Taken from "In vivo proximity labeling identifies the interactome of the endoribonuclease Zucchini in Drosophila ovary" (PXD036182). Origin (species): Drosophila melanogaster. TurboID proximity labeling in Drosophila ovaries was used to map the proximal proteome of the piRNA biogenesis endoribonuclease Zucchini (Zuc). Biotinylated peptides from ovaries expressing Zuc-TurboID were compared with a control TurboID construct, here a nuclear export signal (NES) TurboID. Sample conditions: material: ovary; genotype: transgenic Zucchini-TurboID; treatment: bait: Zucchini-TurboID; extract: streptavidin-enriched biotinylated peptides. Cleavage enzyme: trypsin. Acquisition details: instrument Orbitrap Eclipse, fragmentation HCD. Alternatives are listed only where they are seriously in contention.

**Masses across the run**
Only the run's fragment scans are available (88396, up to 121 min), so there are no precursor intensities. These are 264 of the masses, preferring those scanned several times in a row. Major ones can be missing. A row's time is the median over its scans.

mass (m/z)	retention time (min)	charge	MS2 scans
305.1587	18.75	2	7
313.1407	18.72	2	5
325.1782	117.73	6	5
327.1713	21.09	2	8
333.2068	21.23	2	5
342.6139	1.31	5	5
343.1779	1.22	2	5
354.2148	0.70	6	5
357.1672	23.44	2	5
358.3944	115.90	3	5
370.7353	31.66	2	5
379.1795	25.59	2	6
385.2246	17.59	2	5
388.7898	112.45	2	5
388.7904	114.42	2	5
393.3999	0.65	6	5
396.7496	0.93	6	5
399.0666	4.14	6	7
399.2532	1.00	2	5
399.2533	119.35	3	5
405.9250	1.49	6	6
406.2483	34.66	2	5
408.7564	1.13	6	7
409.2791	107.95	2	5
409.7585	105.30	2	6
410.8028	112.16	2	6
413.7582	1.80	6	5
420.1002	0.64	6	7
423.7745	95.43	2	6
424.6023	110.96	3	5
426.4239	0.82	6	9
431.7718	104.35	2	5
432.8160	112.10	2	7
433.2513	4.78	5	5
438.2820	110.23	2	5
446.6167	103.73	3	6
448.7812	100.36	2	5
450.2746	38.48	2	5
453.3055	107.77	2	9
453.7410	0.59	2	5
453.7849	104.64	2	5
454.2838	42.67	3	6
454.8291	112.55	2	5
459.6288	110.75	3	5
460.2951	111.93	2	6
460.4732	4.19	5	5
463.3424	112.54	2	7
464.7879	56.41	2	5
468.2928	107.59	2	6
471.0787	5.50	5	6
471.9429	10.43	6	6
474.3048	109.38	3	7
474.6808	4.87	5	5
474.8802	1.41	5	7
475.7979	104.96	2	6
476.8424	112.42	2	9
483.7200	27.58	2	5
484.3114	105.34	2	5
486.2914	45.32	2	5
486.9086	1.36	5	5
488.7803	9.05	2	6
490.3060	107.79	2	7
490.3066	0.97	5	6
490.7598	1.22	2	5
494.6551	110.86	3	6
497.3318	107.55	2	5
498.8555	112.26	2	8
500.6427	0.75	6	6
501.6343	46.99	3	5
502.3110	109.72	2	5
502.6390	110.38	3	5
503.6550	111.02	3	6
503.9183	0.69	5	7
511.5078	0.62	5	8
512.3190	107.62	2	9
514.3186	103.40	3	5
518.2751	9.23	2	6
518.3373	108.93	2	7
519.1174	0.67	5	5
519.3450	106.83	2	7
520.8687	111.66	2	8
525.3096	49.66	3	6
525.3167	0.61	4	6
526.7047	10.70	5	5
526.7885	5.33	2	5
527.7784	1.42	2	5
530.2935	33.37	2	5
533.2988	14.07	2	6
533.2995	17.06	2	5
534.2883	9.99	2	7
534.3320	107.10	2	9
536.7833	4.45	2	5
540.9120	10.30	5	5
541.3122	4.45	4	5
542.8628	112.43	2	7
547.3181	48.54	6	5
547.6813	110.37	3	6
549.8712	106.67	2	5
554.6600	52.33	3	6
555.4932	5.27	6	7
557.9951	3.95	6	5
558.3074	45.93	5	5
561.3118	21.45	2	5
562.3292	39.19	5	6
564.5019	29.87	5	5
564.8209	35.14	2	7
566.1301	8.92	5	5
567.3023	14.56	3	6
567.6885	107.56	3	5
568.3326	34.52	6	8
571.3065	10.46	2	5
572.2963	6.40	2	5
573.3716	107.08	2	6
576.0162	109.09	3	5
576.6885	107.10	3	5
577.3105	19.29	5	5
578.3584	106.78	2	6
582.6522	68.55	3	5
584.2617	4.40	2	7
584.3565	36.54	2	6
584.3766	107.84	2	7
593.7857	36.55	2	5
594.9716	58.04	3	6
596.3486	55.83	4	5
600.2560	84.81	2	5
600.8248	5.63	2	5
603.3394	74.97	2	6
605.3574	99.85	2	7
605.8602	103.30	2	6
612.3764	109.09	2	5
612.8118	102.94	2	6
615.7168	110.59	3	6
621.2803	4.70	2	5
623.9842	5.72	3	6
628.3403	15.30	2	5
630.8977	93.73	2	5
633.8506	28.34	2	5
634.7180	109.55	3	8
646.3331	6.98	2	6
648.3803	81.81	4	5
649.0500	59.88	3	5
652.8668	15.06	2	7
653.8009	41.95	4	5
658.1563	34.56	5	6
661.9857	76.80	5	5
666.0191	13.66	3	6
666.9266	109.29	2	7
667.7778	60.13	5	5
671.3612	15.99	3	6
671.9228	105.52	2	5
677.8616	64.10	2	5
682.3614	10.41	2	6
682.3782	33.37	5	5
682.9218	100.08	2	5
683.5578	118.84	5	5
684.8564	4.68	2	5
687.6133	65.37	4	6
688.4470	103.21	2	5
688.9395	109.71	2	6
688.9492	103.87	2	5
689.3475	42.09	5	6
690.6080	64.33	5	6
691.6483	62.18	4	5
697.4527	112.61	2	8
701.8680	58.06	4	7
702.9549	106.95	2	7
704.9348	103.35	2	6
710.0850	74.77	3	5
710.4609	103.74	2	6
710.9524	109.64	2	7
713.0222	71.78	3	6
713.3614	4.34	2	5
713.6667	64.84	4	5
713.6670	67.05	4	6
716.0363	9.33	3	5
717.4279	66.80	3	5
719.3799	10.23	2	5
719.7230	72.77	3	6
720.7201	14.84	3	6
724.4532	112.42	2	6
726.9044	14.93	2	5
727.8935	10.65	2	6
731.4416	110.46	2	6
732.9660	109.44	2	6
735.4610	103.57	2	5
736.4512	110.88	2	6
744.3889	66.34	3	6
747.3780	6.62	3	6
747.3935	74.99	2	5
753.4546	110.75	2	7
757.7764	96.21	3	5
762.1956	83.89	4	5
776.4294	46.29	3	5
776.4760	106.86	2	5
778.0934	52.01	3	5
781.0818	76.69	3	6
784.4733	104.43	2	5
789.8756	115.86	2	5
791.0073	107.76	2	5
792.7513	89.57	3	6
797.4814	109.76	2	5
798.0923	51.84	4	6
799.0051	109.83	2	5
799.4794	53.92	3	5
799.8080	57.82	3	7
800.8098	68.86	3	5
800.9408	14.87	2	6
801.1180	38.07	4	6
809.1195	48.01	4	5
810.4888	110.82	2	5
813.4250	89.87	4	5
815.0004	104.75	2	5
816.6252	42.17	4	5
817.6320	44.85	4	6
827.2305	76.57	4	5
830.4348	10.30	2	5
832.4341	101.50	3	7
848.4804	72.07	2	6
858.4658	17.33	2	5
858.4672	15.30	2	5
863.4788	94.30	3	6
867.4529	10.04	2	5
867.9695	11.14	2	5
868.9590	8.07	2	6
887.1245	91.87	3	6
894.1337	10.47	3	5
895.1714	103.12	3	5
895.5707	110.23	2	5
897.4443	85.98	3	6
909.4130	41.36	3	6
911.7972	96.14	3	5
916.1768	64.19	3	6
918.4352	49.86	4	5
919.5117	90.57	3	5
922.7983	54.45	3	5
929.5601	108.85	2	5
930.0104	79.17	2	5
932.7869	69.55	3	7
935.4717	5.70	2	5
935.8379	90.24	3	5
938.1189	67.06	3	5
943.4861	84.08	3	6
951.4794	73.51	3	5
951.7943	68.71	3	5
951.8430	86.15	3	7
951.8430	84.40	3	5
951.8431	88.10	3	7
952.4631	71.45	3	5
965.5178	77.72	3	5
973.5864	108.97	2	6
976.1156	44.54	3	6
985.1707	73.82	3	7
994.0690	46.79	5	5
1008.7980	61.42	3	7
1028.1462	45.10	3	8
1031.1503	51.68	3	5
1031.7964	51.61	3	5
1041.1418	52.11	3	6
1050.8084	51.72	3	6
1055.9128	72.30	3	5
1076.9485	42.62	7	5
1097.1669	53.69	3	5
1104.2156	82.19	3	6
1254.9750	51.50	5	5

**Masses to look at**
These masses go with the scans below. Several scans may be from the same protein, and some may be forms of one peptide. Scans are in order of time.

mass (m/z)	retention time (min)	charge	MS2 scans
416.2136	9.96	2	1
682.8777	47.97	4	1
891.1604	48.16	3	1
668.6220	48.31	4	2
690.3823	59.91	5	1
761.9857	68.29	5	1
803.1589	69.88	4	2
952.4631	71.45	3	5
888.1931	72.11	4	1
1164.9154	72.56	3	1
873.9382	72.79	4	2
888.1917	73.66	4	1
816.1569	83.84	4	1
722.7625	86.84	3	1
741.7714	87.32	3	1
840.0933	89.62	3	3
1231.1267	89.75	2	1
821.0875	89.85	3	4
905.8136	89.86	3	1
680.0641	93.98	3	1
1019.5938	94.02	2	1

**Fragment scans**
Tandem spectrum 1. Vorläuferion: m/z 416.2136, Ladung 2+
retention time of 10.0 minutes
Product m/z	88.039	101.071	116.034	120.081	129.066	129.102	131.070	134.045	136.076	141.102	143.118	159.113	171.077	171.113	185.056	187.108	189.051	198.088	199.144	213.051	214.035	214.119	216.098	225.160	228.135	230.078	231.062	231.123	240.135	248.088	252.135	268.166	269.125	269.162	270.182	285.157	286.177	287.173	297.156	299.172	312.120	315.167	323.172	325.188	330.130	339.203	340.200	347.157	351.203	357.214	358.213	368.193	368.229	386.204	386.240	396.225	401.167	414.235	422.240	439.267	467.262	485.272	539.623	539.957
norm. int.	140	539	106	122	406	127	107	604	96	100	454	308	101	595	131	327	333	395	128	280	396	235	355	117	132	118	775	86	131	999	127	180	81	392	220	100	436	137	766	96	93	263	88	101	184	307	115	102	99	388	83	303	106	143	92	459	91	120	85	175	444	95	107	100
Candidate: GASVVAVND
Conf.: confident, 99%
Source protein: Glyceraldehyde-3-phosphate dehydrogenase 1 (Gapdh1, P07486)
Labelled peaks: 134.045 (y1+) | 248.088 (y2+) | 347.157 (y3+) | 129.066 (b2+) | 216.098 (b3+) | 315.167 (b4+) | 414.235 (b5+) | 485.272 (b6+) | 116.034 (y1-H2O+) | 230.078 (y2-H2O+) | 231.062 (y2-NH3+) | 330.130 (y3-NH3+) | 401.167 (y4-NH3+) | 198.088 (b3-H2O+) | 297.156 (b4-H2O+) | 396.225 (b5-H2O+) | 467.262 (b6-H2O+) | 101.071 (a2+) | 287.173 (a4+) | 386.240 (a5+) | 143.118 (int(VA-CO)) | 159.113 (int(SV-CO)) | 171.113 (int(VA)) | 187.108 (int(SV)) | 199.144 (int(VV)) | 214.119 (int(VN)) | 268.166 (int(SVV-H2O)) | 270.182 (int(VVA)) | 285.157 (int(AVN)) | 286.177 (int(SVV)) | 357.214 (int(ASVV)) | 88.039 (imm(D))

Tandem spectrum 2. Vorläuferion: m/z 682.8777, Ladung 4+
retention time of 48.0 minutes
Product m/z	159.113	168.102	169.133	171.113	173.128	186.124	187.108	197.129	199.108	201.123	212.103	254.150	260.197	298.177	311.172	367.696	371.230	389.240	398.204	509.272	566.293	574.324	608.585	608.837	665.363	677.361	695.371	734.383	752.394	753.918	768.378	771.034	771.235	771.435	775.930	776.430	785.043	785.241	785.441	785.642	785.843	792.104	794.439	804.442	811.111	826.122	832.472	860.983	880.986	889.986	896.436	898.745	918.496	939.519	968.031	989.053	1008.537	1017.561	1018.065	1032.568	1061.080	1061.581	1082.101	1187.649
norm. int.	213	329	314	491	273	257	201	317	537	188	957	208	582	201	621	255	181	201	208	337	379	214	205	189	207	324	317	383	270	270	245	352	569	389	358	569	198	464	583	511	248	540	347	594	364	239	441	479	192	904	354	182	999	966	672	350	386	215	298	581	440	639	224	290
Candidate: none found

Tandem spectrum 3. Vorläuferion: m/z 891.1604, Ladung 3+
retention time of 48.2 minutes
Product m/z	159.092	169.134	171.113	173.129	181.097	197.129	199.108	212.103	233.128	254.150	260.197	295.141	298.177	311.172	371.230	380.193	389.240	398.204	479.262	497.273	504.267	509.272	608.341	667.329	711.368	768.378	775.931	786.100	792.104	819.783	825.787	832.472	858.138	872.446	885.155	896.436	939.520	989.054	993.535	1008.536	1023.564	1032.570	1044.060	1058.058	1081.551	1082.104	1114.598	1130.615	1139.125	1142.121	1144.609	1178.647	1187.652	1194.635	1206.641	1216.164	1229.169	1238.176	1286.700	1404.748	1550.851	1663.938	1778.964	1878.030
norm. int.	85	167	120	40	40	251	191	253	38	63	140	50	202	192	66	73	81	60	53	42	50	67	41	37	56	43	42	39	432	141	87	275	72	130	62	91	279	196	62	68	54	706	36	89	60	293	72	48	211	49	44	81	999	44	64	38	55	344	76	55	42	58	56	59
Candidate: VPTPNVSVVDLTVRLGKGATYDEIK
Conf.: confident, 99%
Source protein: Glyceraldehyde-3-phosphate dehydrogenase 1 (Gapdh1, P07486)
Labelled peaks: 260.197 (y2+) | 389.240 (y3+) | 504.267 (y4+) | 667.329 (y5+) | 768.378 (y6+) | 896.436 (y8+) | 1081.551 (y10+) | 1194.635 (y11+) | 1550.851 (y14+) | 775.931 (y14++) | 1663.938 (y15+) | 832.472 (y15++) | 1778.964 (y16+) | 1878.030 (y17+) | 939.520 (y17++) | 989.054 (y18++) | 1032.570 (y19++) | 1082.104 (y20++) | 1139.125 (y21++) | 1187.652 (y22++) | 792.104 (y22+++) | 1238.176 (y23++) | 825.787 (y23+++) | 1286.700 (y24++) | 858.138 (y24+++) | 197.129 (b2+) | 298.177 (b3+) | 509.272 (b5+) | 608.341 (b6+) | 1008.536 (b10+) | 1142.121 (b22++) | 1206.641 (b23++) | 371.230 (y3-H2O+) | 1023.564 (y19-H2O++) | 1130.615 (y21-NH3++) | 1178.647 (y22-H2O++) | 1229.169 (y23-H2O++) | 169.134 (a2+) | 885.155 (prec-H2O+++) | 171.113 (int(LG)) | 181.097 (int(PT-H2O)) | 199.108 (int(PT)) | 212.103 (int(PN)) | 311.172 (int(PNV)) | 398.204 (int(PNVS)) | 497.273 (int(PNVSV))

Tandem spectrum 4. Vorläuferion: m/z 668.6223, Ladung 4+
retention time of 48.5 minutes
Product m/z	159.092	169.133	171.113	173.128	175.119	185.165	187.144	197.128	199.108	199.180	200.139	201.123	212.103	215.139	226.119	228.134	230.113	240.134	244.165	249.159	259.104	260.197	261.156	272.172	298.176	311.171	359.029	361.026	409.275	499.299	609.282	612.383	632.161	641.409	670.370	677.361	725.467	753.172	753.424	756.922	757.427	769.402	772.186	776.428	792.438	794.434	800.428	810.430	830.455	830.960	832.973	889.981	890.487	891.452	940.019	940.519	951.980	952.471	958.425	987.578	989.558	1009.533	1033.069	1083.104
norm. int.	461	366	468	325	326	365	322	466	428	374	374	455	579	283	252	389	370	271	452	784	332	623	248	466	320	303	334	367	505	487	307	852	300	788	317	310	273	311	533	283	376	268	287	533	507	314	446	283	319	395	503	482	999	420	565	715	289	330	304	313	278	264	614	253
Same neutral mass as scan 3, at another charge and at about the same time. Shared peaks include that scan's b2+, b3+ and y2+.
Candidate: VPTPNVSVVDLTVRLGKGATYDEIK
Conf.: tentative, 60%
Source protein: Glyceraldehyde-3-phosphate dehydrogenase 1 (Gapdh1, P07486), if the peptide is right
Labelled peaks: 260.197 (y2+) | 889.981 (y16++) | 197.128 (b2+) | 298.176 (b3+) | 794.434 (b8+) | 677.361 (b7-H2O+) | 776.428 (b8-H2O+) | 169.133 (a2+) | 890.487 (y16++ iso1)

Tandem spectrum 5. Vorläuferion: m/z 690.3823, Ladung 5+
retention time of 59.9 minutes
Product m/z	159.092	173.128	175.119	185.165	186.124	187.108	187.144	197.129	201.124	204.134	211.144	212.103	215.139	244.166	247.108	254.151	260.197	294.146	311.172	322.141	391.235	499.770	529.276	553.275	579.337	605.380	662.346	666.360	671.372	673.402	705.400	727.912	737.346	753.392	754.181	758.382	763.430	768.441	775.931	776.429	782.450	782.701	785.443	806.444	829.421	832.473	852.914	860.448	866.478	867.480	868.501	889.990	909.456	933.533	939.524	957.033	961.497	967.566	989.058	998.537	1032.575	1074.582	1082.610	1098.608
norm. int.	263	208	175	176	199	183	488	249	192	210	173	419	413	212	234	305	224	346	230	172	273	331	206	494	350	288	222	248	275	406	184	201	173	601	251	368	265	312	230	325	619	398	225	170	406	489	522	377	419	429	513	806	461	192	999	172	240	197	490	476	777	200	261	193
Compared with scan 3, the neutral mass is about 776.42 Da heavier. Recurring here: scan 3's y2+, y14++, y15++, y17++, y18++ and y19++. Moved by the same mass: that scan's b3+ to 1074.582 (b10+ here).
Candidate: LTGMAFRVPTPNVSVVDLTVRLGKGATYDEIK
Conf.: fairly confident, 90%
Source protein: Glyceraldehyde-3-phosphate dehydrogenase 1 (Gapdh1, P07486)
Labelled peaks: 260.197 (y2+) | 775.931 (y14++) | 832.473 (y15++) | 889.990 (y16++) | 939.524 (y17++) | 989.058 (y18++) | 1032.575 (y19++) | 215.139 (b2+) | 1074.582 (b10+) | 197.129 (b2-H2O+) | 254.151 (b3-H2O+) | 529.276 (b10-NH3++) | 187.144 (a2+) | 244.166 (a3+) | 311.172 (int(PNV)) | 776.429 (y14++ iso1)

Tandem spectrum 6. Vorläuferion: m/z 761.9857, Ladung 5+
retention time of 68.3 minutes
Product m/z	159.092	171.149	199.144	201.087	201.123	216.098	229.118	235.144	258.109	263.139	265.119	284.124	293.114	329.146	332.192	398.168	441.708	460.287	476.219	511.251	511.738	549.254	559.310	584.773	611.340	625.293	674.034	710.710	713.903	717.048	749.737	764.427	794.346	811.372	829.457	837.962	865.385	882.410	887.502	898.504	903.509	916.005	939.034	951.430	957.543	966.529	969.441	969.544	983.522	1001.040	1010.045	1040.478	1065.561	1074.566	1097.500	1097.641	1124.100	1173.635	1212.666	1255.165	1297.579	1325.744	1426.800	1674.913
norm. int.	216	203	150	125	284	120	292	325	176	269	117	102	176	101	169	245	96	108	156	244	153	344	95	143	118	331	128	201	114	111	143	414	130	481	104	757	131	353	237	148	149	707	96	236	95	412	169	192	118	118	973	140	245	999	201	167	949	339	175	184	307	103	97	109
Candidate: DPANINWASAGAEYVVESTGVFTTIDKASTHLKGGAK
Conf.: fairly confident, 90%
Other contenders: PDANINWASAGAEYVVESTGVFTTIDKASTHLKGGAK, doubtful, 5%
Source protein: Glyceraldehyde-3-phosphate dehydrogenase 1 (Gapdh1, P07486)
Labelled peaks (top candidate): 332.192 (y4+) | 460.287 (y5+) | 898.504 (y9+) | 969.544 (y10+) | 1097.641 (y11+) | 1212.666 (y12+) | 1325.744 (y13+) | 1426.800 (y14+) | 713.903 (y14++) | 764.427 (y15++) | 1674.913 (y16+) | 837.962 (y16++) | 887.502 (y17++) | 916.005 (y18++) | 966.529 (y19++) | 1010.045 (y20++) | 1074.566 (y21++) | 1124.100 (y22++) | 749.737 (y22+++) | 1173.635 (y23++) | 1255.165 (y24++) | 284.124 (b3+) | 398.168 (b4+) | 511.251 (b5+) | 625.293 (b6+) | 811.372 (b7+) | 882.410 (b8+) | 969.441 (b9+) | 1040.478 (b10+) | 1097.500 (b11+) | 1297.579 (b13+) | 201.123 (y2-NH3+) | 1001.040 (y20-H2O++) | 1065.561 (y21-H2O++) | 794.346 (b7-NH3+) | 865.385 (b8-NH3+) | 951.430 (b9-H2O+) | 171.149 (int(VV-CO)) | 199.144 (int(VV)) | 201.087 (int(AE)) | 216.098 (int(SAG)) | 229.118 (int(VE)) | 235.144 (int(YV-CO)) | 258.109 (int(GAE)) | 263.139 (int(YV)) | 265.119 (int(EY-CO)) | 293.114 (int(EY)) | 329.146 (int(AGAE)) | 159.092 (imm(W))

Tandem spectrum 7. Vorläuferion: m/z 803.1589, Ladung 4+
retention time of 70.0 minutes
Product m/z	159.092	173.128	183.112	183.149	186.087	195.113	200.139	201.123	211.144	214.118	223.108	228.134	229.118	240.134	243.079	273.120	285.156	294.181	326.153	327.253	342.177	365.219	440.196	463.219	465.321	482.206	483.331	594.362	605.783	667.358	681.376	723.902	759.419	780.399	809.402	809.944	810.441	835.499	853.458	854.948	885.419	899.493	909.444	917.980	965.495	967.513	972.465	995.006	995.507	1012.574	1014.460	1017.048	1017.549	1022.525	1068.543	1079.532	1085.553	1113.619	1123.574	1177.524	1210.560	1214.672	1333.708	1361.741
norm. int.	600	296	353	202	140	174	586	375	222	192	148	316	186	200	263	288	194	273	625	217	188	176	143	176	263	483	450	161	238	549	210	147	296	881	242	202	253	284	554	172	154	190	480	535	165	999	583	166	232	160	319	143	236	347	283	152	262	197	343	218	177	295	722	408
Candidate: NINWASAGAEYVVESTGVFTTIDKASTHLK
Conf.: confident, 99%
Source protein: Glyceraldehyde-3-phosphate dehydrogenase 1 (Gapdh1, P07486)
Labelled peaks: 899.493 (y8+) | 1012.574 (y9+) | 1113.619 (y10+) | 1214.672 (y11+) | 1361.741 (y12+) | 681.376 (y12++) | 759.419 (y14++) | 809.944 (y15++) | 853.458 (y16++) | 917.980 (y17++) | 967.513 (y18++) | 1017.048 (y19++) | 228.134 (b2+) | 342.177 (b3+) | 885.419 (b9+) | 1014.460 (b10+) | 1177.524 (b11+) | 200.139 (a2+) | 463.219 (int(AEYV)) | 159.092 (imm(W)) | 810.441 (y15++ iso1) | 1017.549 (y19++ iso1)

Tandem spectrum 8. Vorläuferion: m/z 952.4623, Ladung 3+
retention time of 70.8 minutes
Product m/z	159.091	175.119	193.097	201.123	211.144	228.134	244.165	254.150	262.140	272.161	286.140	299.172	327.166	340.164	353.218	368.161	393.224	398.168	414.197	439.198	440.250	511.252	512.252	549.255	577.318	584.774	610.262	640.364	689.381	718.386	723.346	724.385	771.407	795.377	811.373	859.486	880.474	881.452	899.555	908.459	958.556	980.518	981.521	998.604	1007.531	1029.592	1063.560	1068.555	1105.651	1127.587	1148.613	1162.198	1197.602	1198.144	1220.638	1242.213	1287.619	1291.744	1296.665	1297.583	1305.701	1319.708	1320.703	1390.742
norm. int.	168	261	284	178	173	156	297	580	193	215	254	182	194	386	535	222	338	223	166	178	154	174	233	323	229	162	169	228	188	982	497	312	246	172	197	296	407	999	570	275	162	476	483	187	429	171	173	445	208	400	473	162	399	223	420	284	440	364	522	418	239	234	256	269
Against scan 6, this peptide measures about 950.53 Da lighter. The peaks in common include that scan's b4+, b5+, b7+ and b13+. Moved by the same mass: that scan's y12+ to 262.140 (y2+ here), y16+ to 724.385 (y6+ here).
Candidate: DPANINWASAGAEYVVESTGVFTTIDK
Conf.: confident, 99%
Source protein: Glyceraldehyde-3-phosphate dehydrogenase 1 (Gapdh1, P07486)
Labelled peaks: 262.140 (y2+) | 577.318 (y5+) | 724.385 (y6+) | 880.474 (y8+) | 981.521 (y9+) | 1068.555 (y10+) | 1197.602 (y11+) | 1296.665 (y12+) | 908.459 (y17++) | 398.168 (b4+) | 511.252 (b5+) | 811.373 (b7+) | 1297.583 (b13+) | 299.172 (int(ANI)) | 159.091 (imm(W))

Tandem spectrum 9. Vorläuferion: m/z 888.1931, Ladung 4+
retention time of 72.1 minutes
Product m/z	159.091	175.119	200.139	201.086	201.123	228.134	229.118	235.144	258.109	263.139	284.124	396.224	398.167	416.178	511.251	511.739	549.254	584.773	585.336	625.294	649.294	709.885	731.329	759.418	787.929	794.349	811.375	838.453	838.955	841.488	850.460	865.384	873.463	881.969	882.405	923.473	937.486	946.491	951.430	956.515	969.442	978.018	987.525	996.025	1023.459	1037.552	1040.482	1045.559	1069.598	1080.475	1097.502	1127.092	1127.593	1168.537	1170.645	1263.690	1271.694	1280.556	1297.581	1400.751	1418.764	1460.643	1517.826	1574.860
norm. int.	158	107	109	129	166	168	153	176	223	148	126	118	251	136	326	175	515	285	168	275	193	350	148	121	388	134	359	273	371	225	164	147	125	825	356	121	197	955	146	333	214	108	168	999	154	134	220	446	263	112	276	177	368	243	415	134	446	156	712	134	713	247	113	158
Candidate: DPANINWASAGAEYVVESTGVFTTIDK(+57.02)ASTHLK
Conf.: tentative, 40%
Other contenders: PDANINWASAGAEYVVESTGVFTTIDK(+57.02)ASTHLK, doubtful, 25%
Source protein: Glyceraldehyde-3-phosphate dehydrogenase 1 (Gapdh1, P07486), if the peptide is right
Labelled peaks (top candidate): 585.336 (y5+) | 841.488 (y7+) | 956.515 (y8+) | 1069.598 (y9+) | 1170.645 (y10+) | 1271.694 (y11+) | 1418.764 (y12+) | 709.885 (y12++) | 1517.826 (y13+) | 759.418 (y13++) | 1574.860 (y14+) | 787.929 (y14++) | 838.453 (y15++) | 881.969 (y16++) | 946.491 (y17++) | 996.025 (y18++) | 1045.559 (y19++) | 1127.092 (y20++) | 284.124 (b3+) | 398.167 (b4+) | 511.251 (b5+) | 625.294 (b6+) | 811.375 (b7+) | 882.405 (b8+) | 969.442 (b9+) | 1040.482 (b10+) | 1097.502 (b11+) | 1168.537 (b12+) | 1297.581 (b13+) | 1460.643 (b14+) | 1400.751 (y12-H2O+) | 873.463 (y16-NH3++) | 937.486 (y17-H2O++) | 794.349 (b7-NH3+) | 865.384 (b8-NH3+) | 951.430 (b9-H2O+) | 1023.459 (b10-NH3+) | 1080.475 (b11-NH3+) | 1280.556 (b13-NH3+) | 200.139 (int(NI-CO)) | 201.086 (int(AE)) | 201.123 (int(VE-CO)) | 228.134 (int(NI)) | 229.118 (int(VE)) | 235.144 (int(YV-CO)) | 258.109 (int(GAE)) | 263.139 (int(YV)) | 396.224 (int(PANI)) | 159.091 (imm(W)) | 838.955 (y15++ iso1) | 1127.593 (y20++ iso1)

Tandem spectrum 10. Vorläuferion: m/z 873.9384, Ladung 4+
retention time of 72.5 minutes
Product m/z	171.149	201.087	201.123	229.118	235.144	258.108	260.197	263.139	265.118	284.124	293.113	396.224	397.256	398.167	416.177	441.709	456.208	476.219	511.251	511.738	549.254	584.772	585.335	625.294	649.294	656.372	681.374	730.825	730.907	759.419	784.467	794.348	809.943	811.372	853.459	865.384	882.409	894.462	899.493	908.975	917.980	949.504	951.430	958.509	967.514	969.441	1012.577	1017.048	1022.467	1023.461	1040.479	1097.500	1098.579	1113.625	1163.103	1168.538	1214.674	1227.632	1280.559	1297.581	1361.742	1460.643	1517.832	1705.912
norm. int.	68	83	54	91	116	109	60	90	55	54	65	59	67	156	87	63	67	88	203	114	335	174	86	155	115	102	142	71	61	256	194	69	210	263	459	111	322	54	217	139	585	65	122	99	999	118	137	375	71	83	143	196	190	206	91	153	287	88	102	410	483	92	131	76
Compared with scan 7, the neutral mass is about 283.12 Da heavier. Shared peaks include that scan's y12+, y12++, y14++, y15++, y16++, y17++, y18++ and y19++. Shifted by that mass: scan 7's b2+ to 511.251 (b5+ here), b3+ to 625.294 (b6+ here), b9+ to 1168.538 (b12+ here), b10+ to 1297.581 (b13+ here), b11+ to 1460.643 (b14+ here).
Candidate: PDANINWASAGAEYVVESTGVFTTIDKASTHLK
Conf.: leaning, 65%
Other contenders: DPANINWASAGAEYVVESTGVFTTIDKASTHLK, doubtful, 10%
Labelled peaks (top candidate): 260.197 (y2+) | 397.256 (y3+) | 585.335 (y5+) | 656.372 (y6+) | 784.467 (y7+) | 899.493 (y8+) | 1012.577 (y9+) | 1113.625 (y10+) | 1214.674 (y11+) | 1361.742 (y12+) | 681.374 (y12++) | 730.907 (y13++) | 1517.832 (y14+) | 759.419 (y14++) | 809.943 (y15++) | 1705.912 (y16+) | 853.459 (y16++) | 917.980 (y17++) | 967.514 (y18++) | 1017.048 (y19++) | 1098.579 (y20++) | 1163.103 (y21++) | 284.124 (b3+) | 398.167 (b4+) | 511.251 (b5+) | 625.294 (b6+) | 811.372 (b7+) | 882.409 (b8+) | 969.441 (b9+) | 1040.479 (b10+) | 1097.500 (b11+) | 1168.538 (b12+) | 1297.581 (b13+) | 1460.643 (b14+) | 908.975 (y17-H2O++) | 958.509 (y18-H2O++) | 794.348 (b7-NH3+) | 865.384 (b8-NH3+) | 951.430 (b9-H2O+) | 1022.467 (b10-H2O+) | 1023.461 (b10-NH3+) | 1280.559 (b13-NH3+) | 201.087 (int(AE)) | 201.123 (int(VE-CO)) | 229.118 (int(VE)) | 235.144 (int(YV-CO)) | 258.108 (int(GAE)) | 263.139 (int(YV)) | 265.118 (int(EY-CO)) | 293.113 (int(EY))

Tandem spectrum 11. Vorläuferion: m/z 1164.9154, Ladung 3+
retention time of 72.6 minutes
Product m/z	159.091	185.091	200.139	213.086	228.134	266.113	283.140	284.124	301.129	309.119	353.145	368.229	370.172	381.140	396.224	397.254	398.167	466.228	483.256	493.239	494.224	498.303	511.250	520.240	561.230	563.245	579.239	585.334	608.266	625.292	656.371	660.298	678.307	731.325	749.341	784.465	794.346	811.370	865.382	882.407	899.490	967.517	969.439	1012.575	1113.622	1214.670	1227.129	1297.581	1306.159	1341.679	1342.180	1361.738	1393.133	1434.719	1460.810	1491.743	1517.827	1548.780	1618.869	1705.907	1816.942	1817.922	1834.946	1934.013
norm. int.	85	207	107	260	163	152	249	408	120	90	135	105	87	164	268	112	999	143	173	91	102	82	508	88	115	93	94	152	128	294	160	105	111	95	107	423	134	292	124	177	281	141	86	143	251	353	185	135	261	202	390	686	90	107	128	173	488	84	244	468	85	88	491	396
Against scan 7, the neutral mass is about 283.12 Da heavier. The peaks in common include scan 7's y8+, y9+, y10+, y11+, y12+ and y18++. Moved by the same mass: scan 7's b2+ to 511.250 (b5+ here), b3+ to 625.292 (b6+ here), b10+ to 1297.581 (b13+ here).
Candidate: DPANINWASAGAEYVVESTGVFTTIDKASTHLK
Conf.: confident, 99%
Source protein: Glyceraldehyde-3-phosphate dehydrogenase 1 (Gapdh1, P07486)
Labelled peaks: 397.254 (y3+) | 498.303 (y4+) | 585.334 (y5+) | 656.371 (y6+) | 784.465 (y7+) | 899.490 (y8+) | 1012.575 (y9+) | 1113.622 (y10+) | 1214.670 (y11+) | 1361.738 (y12+) | 1460.810 (y13+) | 1517.827 (y14+) | 1618.869 (y15+) | 1705.907 (y16+) | 1834.946 (y17+) | 1934.013 (y18+) | 967.517 (y18++) | 1227.129 (y23++) | 1306.159 (y25++) | 1341.679 (y26++) | 1434.719 (y27++) | 1491.743 (y28++) | 213.086 (b2+) | 284.124 (b3+) | 398.167 (b4+) | 511.250 (b5+) | 625.292 (b6+) | 811.370 (b7+) | 882.407 (b8+) | 969.439 (b9+) | 1297.581 (b13+) | 1816.942 (y17-H2O+) | 1817.922 (y17-NH3+) | 266.113 (b3-H2O+) | 381.140 (b4-NH3+) | 493.239 (b5-H2O+) | 494.224 (b5-NH3+) | 608.266 (b6-NH3+) | 794.346 (b7-NH3+) | 865.382 (b8-NH3+) | 185.091 (a2+) | 370.172 (a4+) | 483.256 (a5+) | 200.139 (int(KA)) | 228.134 (int(NI)) | 283.140 (int(PAN)) | 301.129 (int(NW)) | 396.224 (int(PANI)) | 159.091 (imm(W)) | 1342.180 (y26++ iso1)

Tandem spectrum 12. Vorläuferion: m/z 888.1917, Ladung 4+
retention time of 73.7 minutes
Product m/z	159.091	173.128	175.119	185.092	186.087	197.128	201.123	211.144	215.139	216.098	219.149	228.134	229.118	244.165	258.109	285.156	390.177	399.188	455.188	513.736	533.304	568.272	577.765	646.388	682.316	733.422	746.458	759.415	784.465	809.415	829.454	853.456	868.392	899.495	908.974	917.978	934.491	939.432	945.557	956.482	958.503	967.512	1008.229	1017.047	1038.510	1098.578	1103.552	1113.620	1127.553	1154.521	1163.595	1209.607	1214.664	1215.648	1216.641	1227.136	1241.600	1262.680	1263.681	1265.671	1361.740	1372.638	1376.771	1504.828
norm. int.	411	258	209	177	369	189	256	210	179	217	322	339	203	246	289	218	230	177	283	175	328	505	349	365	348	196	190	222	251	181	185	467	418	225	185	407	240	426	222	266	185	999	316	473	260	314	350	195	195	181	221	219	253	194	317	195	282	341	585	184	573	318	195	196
Against scan 11, the neutral mass is about 57.01 Da heavier. Recurring here: scan 11's y7+, y8+, y10+, y11+, y12+, y18++ and y23++. Shifted by that mass: that scan's b4+ to 455.188, b5+ to 568.272, b6+ to 682.316, b7+ to 868.392, b8+ to 939.432.
Candidate: (+57.02)-DPANINWASAGAEYVVESTGVFTTIDKASTHLK
Conf.: leaning, 70%
Source protein: Glyceraldehyde-3-phosphate dehydrogenase 1 (Gapdh1, P07486), if the peptide is right
Labelled peaks: 784.465 (y7+) | 899.495 (y8+) | 1113.620 (y10+) | 1214.664 (y11+) | 1361.740 (y12+) | 759.415 (y14++) | 853.456 (y16++) | 917.978 (y17++) | 967.512 (y18++) | 1017.047 (y19++) | 1098.578 (y20++) | 1227.136 (y23++) | 455.188 (b4+) | 568.272 (b5+) | 682.316 (b6+) | 868.392 (b7+) | 939.432 (b8+) | 1154.521 (b11+) | 908.974 (y17-H2O++) | 958.503 (y18-H2O++) | 186.087 (int(AN)) | 197.128 (int(TI-H2O)) | 201.123 (int(VE-CO)) | 215.139 (int(TI)) | 216.098 (int(SAG)) | 228.134 (int(NI)) | 229.118 (int(VE)) | 258.109 (int(GAE)) | 159.091 (imm(W))

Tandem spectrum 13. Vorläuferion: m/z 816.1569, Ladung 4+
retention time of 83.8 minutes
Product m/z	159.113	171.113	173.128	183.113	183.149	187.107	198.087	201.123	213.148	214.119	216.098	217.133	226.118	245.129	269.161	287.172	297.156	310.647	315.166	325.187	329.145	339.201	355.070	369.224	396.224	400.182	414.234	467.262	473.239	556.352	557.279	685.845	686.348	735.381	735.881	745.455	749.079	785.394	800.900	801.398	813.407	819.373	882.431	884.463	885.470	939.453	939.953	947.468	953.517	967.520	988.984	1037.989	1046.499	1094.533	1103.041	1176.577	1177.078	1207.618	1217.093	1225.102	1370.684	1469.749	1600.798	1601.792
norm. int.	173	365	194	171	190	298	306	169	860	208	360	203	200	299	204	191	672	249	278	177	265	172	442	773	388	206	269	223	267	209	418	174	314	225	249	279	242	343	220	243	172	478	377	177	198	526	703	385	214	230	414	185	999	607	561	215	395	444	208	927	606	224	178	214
Relative to scan 1, the neutral mass is about 2430.19 Da heavier. Recurring here: that scan's b3+, b4+ and b5+.
Candidate: GASVVAVNDPFIDVNYMVYLFKFDSTHGR
Conf.: confident, 99%
Source protein: Glyceraldehyde-3-phosphate dehydrogenase 1 (Gapdh1, P07486)
Labelled peaks: 557.279 (y5+) | 819.373 (y7+) | 947.468 (y8+) | 1094.533 (y9+) | 1207.618 (y10+) | 1370.684 (y11+) | 685.845 (y11++) | 1469.749 (y12+) | 735.381 (y12++) | 1600.798 (y13+) | 800.900 (y13++) | 882.431 (y14++) | 939.453 (y15++) | 988.984 (y16++) | 1046.499 (y17++) | 1103.041 (y18++) | 1176.577 (y19++) | 1225.102 (y20++) | 216.098 (b3+) | 315.166 (b4+) | 414.234 (b5+) | 813.407 (b9+) | 1037.989 (y17-NH3++) | 198.087 (b3-H2O+) | 297.156 (b4-H2O+) | 396.224 (b5-H2O+) | 467.262 (b6-H2O+) | 287.172 (a4+) | 159.113 (int(SV-CO)) | 171.113 (int(VA)) | 187.107 (int(SV)) | 214.119 (int(VN)) | 217.133 (int(PF-CO)) | 245.129 (int(PF)) | 329.145 (int(VND)) | 400.182 (int(AVND)) | 473.239 (int(DPFI)) | 686.348 (int(PFIDVN)) | 735.881 (y12++ iso1) | 801.398 (y13++ iso1) | 939.953 (y15++ iso1) | 1177.078 (y19++ iso1) | 1601.792 (y13+ iso1)

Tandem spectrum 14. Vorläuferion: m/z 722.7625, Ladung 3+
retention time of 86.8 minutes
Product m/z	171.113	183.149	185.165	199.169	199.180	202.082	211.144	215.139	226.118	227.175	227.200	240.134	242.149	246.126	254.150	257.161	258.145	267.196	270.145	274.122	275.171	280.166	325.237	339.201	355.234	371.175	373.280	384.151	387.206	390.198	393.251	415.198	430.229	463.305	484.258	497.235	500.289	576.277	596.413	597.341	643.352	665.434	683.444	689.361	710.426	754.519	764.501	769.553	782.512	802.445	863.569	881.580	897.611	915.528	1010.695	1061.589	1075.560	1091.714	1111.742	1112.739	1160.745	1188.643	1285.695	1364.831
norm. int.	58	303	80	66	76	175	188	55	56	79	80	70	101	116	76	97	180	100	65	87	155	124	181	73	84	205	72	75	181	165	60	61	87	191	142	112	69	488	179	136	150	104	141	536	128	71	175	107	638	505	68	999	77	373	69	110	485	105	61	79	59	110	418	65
Candidate: KLQLLSVVPIC(+57.02)LIIWDQK
Conf.: confident, 99%
Source protein: RE03681p (Q6AWL1)
Labelled peaks: 275.171 (y2+) | 390.198 (y3+) | 576.277 (y4+) | 689.361 (y5+) | 802.445 (y6+) | 915.528 (y7+) | 1075.560 (y8+) | 1188.643 (y9+) | 1285.695 (y10+) | 643.352 (y10++) | 596.413 (b5+) | 683.444 (b6+) | 782.512 (b7+) | 881.580 (b8+) | 1091.714 (b10+) | 1364.831 (b12+) | 257.161 (y2-H2O+) | 258.145 (y2-NH3+) | 665.434 (b6-H2O+) | 764.501 (b7-H2O+) | 863.569 (b8-H2O+) | 754.519 (a7+) | 183.149 (int(PI-CO)) | 199.180 (int(LL-CO)) | 211.144 (int(PI)) | 227.175 (int(LL)) | 242.149 (int(LQ)) | 246.126 (int(IC(+57.02)-CO)) | 274.122 (int(IC(+57.02))) | 355.234 (int(LQL)) | 371.175 (int(PIC(+57.02))) | 387.206 (int(IC(+57.02)L)) | 415.198 (int(IWD)) | 484.258 (int(PIC(+57.02)L)) | 500.289 (int(IC(+57.02)LI)) | 597.341 (int(PIC(+57.02)LI)) | 710.426 (int(PIC(+57.02)LII))

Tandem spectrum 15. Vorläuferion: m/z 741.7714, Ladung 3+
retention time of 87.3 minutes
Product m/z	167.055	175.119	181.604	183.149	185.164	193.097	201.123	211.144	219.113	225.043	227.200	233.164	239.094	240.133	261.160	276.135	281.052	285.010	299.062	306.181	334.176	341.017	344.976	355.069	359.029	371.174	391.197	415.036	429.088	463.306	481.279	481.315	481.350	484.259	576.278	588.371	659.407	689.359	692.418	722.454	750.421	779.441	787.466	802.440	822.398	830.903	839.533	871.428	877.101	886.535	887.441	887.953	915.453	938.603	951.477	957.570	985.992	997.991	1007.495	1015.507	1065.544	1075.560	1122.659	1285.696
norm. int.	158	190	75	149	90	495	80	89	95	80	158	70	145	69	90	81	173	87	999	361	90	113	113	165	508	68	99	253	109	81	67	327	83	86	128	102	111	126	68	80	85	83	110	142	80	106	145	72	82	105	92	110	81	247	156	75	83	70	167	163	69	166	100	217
Candidate: K(+57.02)LQLLSVVPIC(+57.02)LIIWDQK
Conf.: doubtful, 15%
Other contenders: (+57.02)-KLQLLSVVPIC(+57.02)LIIWDQK, doubtful, 10%
Source protein: RE03681p (Q6AWL1), if the peptide is right
Labelled peaks (top candidate): 576.278 (y4+) | 689.359 (y5+) | 802.440 (y6+) | 1075.560 (y8+) | 1285.696 (y10+) | 839.533 (b7+) | 938.603 (b8+) | 722.454 (b6-H2O+)

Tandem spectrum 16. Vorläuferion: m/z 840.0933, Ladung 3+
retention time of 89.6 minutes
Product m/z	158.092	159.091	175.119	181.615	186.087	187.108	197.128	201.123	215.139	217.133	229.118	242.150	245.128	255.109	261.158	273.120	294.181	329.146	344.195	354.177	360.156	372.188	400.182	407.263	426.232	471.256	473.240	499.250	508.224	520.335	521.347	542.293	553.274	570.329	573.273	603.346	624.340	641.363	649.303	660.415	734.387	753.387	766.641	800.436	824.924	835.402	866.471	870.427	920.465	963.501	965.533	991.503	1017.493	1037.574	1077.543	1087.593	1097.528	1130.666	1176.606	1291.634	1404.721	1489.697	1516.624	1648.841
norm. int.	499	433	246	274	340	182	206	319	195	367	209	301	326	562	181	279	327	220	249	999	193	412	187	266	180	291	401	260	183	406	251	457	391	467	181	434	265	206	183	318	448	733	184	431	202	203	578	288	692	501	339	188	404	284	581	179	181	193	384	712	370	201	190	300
Candidate: (+57.02)-GASVVAVNDPFIDVNYMVYLFK
Conf.: leaning, 70%
Source protein: Glyceraldehyde-3-phosphate dehydrogenase 1 (Gapdh1, P07486), if the peptide is right
Labelled peaks: 294.181 (y2+) | 407.263 (y3+) | 570.329 (y4+) | 800.436 (y6+) | 963.501 (y7+) | 1077.543 (y8+) | 1176.606 (y9+) | 1291.634 (y10+) | 1404.721 (y11+) | 1648.841 (y13+) | 824.924 (y13++) | 186.087 (b2+) | 273.120 (b3+) | 372.188 (b4+) | 471.256 (b5+) | 542.293 (b6+) | 641.363 (b7+) | 870.427 (b9+) | 255.109 (b3-H2O+) | 354.177 (b4-H2O+) | 1097.528 (b11-NH3+) | 158.092 (a2+) | 245.128 (a3+) | 344.195 (a4+) | 187.108 (int(SV)) | 201.123 (int(ID-CO)) | 229.118 (int(ID)) | 261.158 (int(FI)) | 329.146 (int(VND)) | 360.156 (int(DPF)) | 400.182 (int(AVND)) | 473.240 (int(DPFI)) | 508.224 (int(VNYM))

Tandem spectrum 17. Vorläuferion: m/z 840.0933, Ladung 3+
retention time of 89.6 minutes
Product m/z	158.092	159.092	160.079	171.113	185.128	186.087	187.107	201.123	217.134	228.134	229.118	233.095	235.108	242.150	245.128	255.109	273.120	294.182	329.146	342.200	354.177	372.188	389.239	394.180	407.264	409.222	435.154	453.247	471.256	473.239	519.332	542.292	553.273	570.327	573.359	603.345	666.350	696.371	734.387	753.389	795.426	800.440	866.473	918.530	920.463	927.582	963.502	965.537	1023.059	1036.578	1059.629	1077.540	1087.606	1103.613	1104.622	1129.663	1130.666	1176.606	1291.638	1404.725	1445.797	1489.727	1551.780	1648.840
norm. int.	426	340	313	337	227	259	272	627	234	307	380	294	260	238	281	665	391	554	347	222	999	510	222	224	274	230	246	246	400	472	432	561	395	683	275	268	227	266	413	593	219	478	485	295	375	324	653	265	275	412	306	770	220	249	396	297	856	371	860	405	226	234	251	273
Candidate: (+57.02)-GASVVAVNDPFIDVNYMVYLFK
Conf.: leaning, 75%
Source protein: Glyceraldehyde-3-phosphate dehydrogenase 1 (Gapdh1, P07486), if the peptide is right
Labelled peaks: 294.182 (y2+) | 407.264 (y3+) | 570.327 (y4+) | 800.440 (y6+) | 963.502 (y7+) | 1077.540 (y8+) | 1176.606 (y9+) | 1291.638 (y10+) | 1404.725 (y11+) | 1551.780 (y12+) | 1648.840 (y13+) | 186.087 (b2+) | 273.120 (b3+) | 372.188 (b4+) | 471.256 (b5+) | 542.292 (b6+) | 255.109 (b3-H2O+) | 354.177 (b4-H2O+) | 453.247 (b5-H2O+) | 158.092 (a2+) | 245.128 (a3+) | 171.113 (int(VA)) | 187.107 (int(SV)) | 201.123 (int(ID-CO)) | 229.118 (int(ID)) | 329.146 (int(VND)) | 394.180 (int(YMV)) | 473.239 (int(DPFI))

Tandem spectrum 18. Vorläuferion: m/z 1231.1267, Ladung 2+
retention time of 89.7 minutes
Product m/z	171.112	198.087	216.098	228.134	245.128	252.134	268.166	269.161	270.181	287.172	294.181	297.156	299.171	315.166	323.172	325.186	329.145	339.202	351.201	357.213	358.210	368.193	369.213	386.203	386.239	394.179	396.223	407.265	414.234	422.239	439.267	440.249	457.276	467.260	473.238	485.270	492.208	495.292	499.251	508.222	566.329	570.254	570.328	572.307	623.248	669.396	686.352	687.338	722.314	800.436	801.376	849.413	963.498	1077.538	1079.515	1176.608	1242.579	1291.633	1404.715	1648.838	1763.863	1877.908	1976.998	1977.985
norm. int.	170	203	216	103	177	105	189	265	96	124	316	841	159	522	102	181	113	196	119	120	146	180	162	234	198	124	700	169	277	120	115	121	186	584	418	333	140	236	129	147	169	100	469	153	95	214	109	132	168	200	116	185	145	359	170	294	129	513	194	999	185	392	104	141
Compared with scan 13, the neutral mass is about 800.36 Da lighter. Recurring here: that scan's b3+, b4+ and b5+. Moved by the same mass: scan 13's y9+ to 294.181 (y2+ here), y10+ to 407.265 (y3+ here), y11+ to 570.328 (y4+ here), y12+ to 669.396 (y5+ here), y13+ to 800.436 (y6+ here).
Candidate: GASVVAVNDPFIDVNYMVYLFK
Conf.: confident, 99%
Source protein: Glyceraldehyde-3-phosphate dehydrogenase 1 (Gapdh1, P07486)
Labelled peaks: 294.181 (y2+) | 407.265 (y3+) | 570.328 (y4+) | 669.396 (y5+) | 800.436 (y6+) | 963.498 (y7+) | 1077.538 (y8+) | 1176.608 (y9+) | 1291.633 (y10+) | 1404.715 (y11+) | 1648.838 (y13+) | 1763.863 (y14+) | 1877.908 (y15+) | 216.098 (b3+) | 315.166 (b4+) | 414.234 (b5+) | 485.270 (b6+) | 198.087 (b3-H2O+) | 297.156 (b4-H2O+) | 396.223 (b5-H2O+) | 467.260 (b6-H2O+) | 566.329 (b7-H2O+) | 287.172 (a4+) | 386.239 (a5+) | 457.276 (a6+) | 171.112 (int(VA)) | 245.128 (int(PF)) | 270.181 (int(VVA)) | 329.145 (int(VND)) | 357.213 (int(ASVV)) | 358.210 (int(PFI)) | 394.179 (int(YMV)) | 473.238 (int(DPFI)) | 492.208 (int(DVNY)) | 508.222 (int(VNYM)) | 572.307 (int(PFIDV)) | 686.352 (int(PFIDVN))

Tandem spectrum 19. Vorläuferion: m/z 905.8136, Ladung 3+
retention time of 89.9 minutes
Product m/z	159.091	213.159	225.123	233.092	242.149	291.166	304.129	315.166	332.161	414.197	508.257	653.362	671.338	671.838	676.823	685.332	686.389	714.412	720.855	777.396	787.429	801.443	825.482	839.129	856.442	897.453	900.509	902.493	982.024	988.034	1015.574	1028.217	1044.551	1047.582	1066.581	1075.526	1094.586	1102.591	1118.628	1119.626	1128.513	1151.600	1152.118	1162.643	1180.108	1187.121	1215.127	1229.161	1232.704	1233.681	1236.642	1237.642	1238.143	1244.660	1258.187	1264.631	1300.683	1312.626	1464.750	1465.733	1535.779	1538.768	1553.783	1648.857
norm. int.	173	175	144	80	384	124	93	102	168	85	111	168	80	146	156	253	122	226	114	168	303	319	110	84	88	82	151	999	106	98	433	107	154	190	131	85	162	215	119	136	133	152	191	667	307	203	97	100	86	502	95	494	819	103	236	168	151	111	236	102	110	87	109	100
Candidate: LQGDVNNLQRC(+57.02)ALAFITSTLRLDP
Conf.: fairly confident, 90%
Source protein: HEAT repeat-containing protein 6 (EG:34F3.4, O77435)
Labelled peaks: 714.412 (y6+) | 801.443 (y7+) | 902.493 (y8+) | 1015.574 (y9+) | 1162.643 (y10+) | 1233.681 (y11+) | 988.034 (y17++) | 1237.642 (y22++) | 242.149 (b2+) | 414.197 (b4+) | 685.332 (b12++) | 1553.783 (b14+) | 777.396 (b14++) | 1300.683 (b23++) | 225.123 (b2-NH3+) | 676.823 (b12-NH3++) | 1535.779 (b14-H2O+) | 1238.143 (y22++ iso1)

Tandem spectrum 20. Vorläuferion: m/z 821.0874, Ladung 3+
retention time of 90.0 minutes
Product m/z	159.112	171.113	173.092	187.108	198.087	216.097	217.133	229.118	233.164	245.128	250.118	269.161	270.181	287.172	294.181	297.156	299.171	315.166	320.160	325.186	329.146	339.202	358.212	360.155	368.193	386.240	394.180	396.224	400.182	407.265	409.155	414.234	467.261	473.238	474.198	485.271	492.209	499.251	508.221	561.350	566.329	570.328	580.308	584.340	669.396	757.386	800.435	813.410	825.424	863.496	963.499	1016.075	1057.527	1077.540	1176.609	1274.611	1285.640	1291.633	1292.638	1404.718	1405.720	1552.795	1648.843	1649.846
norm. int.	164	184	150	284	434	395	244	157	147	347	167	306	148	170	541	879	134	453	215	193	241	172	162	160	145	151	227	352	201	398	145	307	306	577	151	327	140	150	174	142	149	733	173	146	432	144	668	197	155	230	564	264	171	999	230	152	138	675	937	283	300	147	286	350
The same neutral mass as scan 18, in a different charge state and at about the same time. Shared peaks include that scan's y5+, y6+, y7+, y8+, y9+, y10+, y11+ and y13+.
Candidate: GASVVAVNDPFIDVNYMVYLFK
Conf.: confident, 99%
Source protein: Glyceraldehyde-3-phosphate dehydrogenase 1 (Gapdh1, P07486)
Labelled peaks: 294.181 (y2+) | 407.265 (y3+) | 570.328 (y4+) | 669.396 (y5+) | 800.435 (y6+) | 963.499 (y7+) | 1077.540 (y8+) | 1176.609 (y9+) | 1291.633 (y10+) | 1404.718 (y11+) | 1648.843 (y13+) | 216.097 (b3+) | 315.166 (b4+) | 414.234 (b5+) | 485.271 (b6+) | 584.340 (b7+) | 813.410 (b9+) | 1057.527 (b11+) | 1285.640 (b13+) | 1274.611 (y10-NH3+) | 198.087 (b3-H2O+) | 297.156 (b4-H2O+) | 396.224 (b5-H2O+) | 467.261 (b6-H2O+) | 566.329 (b7-H2O+) | 287.172 (a4+) | 386.240 (a5+) | 159.112 (int(SV-CO)) | 171.113 (int(VA)) | 187.108 (int(SV)) | 217.133 (int(PF-CO)) | 229.118 (int(ID)) | 245.128 (int(PF)) | 270.181 (int(VVA)) | 329.146 (int(VND)) | 358.212 (int(PFI)) | 360.155 (int(DPF)) | 394.180 (int(YMV)) | 400.182 (int(AVND)) | 409.155 (int(NYM)) | 473.238 (int(DPFI)) | 474.198 (int(NDPF)) | 492.209 (int(DVNY)) | 508.221 (int(VNYM)) | 1292.638 (y10+ iso1) | 1405.720 (y11+ iso1) | 1649.846 (y13+ iso1)

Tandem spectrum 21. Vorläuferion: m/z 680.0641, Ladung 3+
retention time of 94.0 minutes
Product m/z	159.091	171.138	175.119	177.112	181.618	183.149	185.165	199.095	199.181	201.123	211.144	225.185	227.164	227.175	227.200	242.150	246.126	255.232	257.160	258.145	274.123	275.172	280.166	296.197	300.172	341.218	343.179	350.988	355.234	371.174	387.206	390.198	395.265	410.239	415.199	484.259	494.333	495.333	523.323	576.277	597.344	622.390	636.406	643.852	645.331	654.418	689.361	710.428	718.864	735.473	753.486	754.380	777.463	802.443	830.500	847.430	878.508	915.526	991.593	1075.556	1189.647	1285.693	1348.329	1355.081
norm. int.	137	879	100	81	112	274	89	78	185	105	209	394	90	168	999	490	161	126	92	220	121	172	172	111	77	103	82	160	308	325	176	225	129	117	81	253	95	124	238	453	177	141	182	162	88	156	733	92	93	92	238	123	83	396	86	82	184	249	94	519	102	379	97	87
Compared with scan 14, the neutral mass is about 128.10 Da lighter. The peaks in common include scan 14's y2+, y3+, y4+, y5+, y6+, y7+, y8+ and y10+. Shifted by that mass: that scan's b7+ to 654.418 (b6+ here), b8+ to 753.486 (b7+ here).
Candidate: LQLLSVVPIC(+57.02)LIIWDQK
Conf.: confident, 99%
Source protein: RE03681p (Q6AWL1)
Labelled peaks: 275.172 (y2+) | 390.198 (y3+) | 576.277 (y4+) | 689.361 (y5+) | 802.443 (y6+) | 915.526 (y7+) | 1075.556 (y8+) | 1285.693 (y10+) | 242.150 (b2+) | 355.234 (b3+) | 654.418 (b6+) | 753.486 (b7+) | 257.160 (y2-H2O+) | 258.145 (y2-NH3+) | 636.406 (b6-H2O+) | 735.473 (b7-H2O+) | 296.197 (int(VVP)) | 371.174 (int(PIC(+57.02))) | 387.206 (int(IC(+57.02)L)) | 415.199 (int(IWD)) | 484.259 (int(PIC(+57.02)L)) | 597.344 (int(PIC(+57.02)LI)) | 710.428 (int(PIC(+57.02)LII)) | 159.091 (imm(W))

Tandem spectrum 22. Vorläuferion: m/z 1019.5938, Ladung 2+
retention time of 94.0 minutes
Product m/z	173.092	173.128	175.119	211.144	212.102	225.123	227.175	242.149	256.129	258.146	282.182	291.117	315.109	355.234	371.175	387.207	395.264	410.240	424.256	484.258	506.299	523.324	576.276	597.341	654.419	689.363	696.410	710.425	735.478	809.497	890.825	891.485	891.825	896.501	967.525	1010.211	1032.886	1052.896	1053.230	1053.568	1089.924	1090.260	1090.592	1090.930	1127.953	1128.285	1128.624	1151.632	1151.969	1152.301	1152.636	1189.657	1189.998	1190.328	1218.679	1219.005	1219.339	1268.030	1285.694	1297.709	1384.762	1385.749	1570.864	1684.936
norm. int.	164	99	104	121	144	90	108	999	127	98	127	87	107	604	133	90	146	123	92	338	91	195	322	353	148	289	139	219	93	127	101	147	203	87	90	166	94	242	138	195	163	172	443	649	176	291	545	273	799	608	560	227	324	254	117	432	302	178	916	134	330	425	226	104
The same neutral mass as scan 21, in a different charge state and at about the same time. Recurring here: scan 21's b2+, b3+, b6+, y4+, y5+ and y10+.
Candidate: LQLLSVVPIC(+57.02)LIIWDQK
Conf.: fairly confident, 90%
Source protein: RE03681p (Q6AWL1)
Labelled peaks: 576.276 (y4+) | 689.363 (y5+) | 1285.694 (y10+) | 1384.762 (y11+) | 1570.864 (y13+) | 242.149 (b2+) | 355.234 (b3+) | 654.419 (b6+) | 258.146 (y2-NH3+) | 225.123 (b2-NH3+) | 735.478 (b7-H2O+) | 371.175 (int(PIC(+57.02))) | 387.207 (int(IC(+57.02)L)) | 484.258 (int(PIC(+57.02)L)) | 597.341 (int(PIC(+57.02)LI)) | 710.425 (int(PIC(+57.02)LII))

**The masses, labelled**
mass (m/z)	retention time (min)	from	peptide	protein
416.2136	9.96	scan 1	GASVVAVND	Gapdh1
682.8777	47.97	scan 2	unlabelled	-
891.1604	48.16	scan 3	VPTPNVSVVDLTVRLGKGATYDEIK	Gapdh1
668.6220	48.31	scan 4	VPTPNVSVVDLTVRLGKGATYDEIK (uncertain)	Gapdh1, if the peptide is right
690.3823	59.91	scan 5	LTGMAFRVPTPNVSVVDLTVRLGKGATYDEIK	Gapdh1
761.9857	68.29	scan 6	DPANINWASAGAEYVVESTGVFTTIDKASTHLKGGAK	Gapdh1
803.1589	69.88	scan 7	NINWASAGAEYVVESTGVFTTIDKASTHLK	Gapdh1
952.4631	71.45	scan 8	DPANINWASAGAEYVVESTGVFTTIDK	Gapdh1
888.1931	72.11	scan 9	DPANINWASAGAEYVVESTGVFTTIDK(+57.02)ASTHLK (only a guess)	Gapdh1, if the peptide is right
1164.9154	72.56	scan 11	DPANINWASAGAEYVVESTGVFTTIDKASTHLK	Gapdh1
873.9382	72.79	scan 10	PDANINWASAGAEYVVESTGVFTTIDKASTHLK (uncertain)	-
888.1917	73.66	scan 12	(+57.02)-DPANINWASAGAEYVVESTGVFTTIDKASTHLK (uncertain)	Gapdh1, if the peptide is right
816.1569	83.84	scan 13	GASVVAVNDPFIDVNYMVYLFKFDSTHGR	Gapdh1
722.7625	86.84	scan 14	KLQLLSVVPIC(+57.02)LIIWDQK	RE03681p (Q6AWL1)
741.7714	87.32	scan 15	K(+57.02)LQLLSVVPIC(+57.02)LIIWDQK (only a guess)	RE03681p (Q6AWL1), if the peptide is right
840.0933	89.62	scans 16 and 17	(+57.02)-GASVVAVNDPFIDVNYMVYLFK (uncertain)	Gapdh1, if the peptide is right
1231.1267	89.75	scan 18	GASVVAVNDPFIDVNYMVYLFK	Gapdh1
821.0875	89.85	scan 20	GASVVAVNDPFIDVNYMVYLFK	Gapdh1
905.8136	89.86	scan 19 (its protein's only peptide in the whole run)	LQGDVNNLQRC(+57.02)ALAFITSTLRLDP	EG:34F3.4 (rests on one peptide)
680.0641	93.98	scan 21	LQLLSVVPIC(+57.02)LIIWDQK	RE03681p (Q6AWL1)
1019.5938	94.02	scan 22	LQLLSVVPIC(+57.02)LIIWDQK	RE03681p (Q6AWL1)

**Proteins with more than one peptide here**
- Scans 1, 3, 5, 6, 7, 8, 11, 13, 18 and 20: 9 peptides of Glyceraldehyde-3-phosphate dehydrogenase 1 (Gapdh1, P07486). These scans cover residues 24-52, 78-114 and 225-256 of its 332 residues. Scans 4, 9, 12, 16 and 17 may belong here too.
- Scans 14, 21 and 22: 2 peptides of RE03681p (Q6AWL1). These scans cover residues 1016-1033 of its 1044 residues. Scan 15 may belong here too.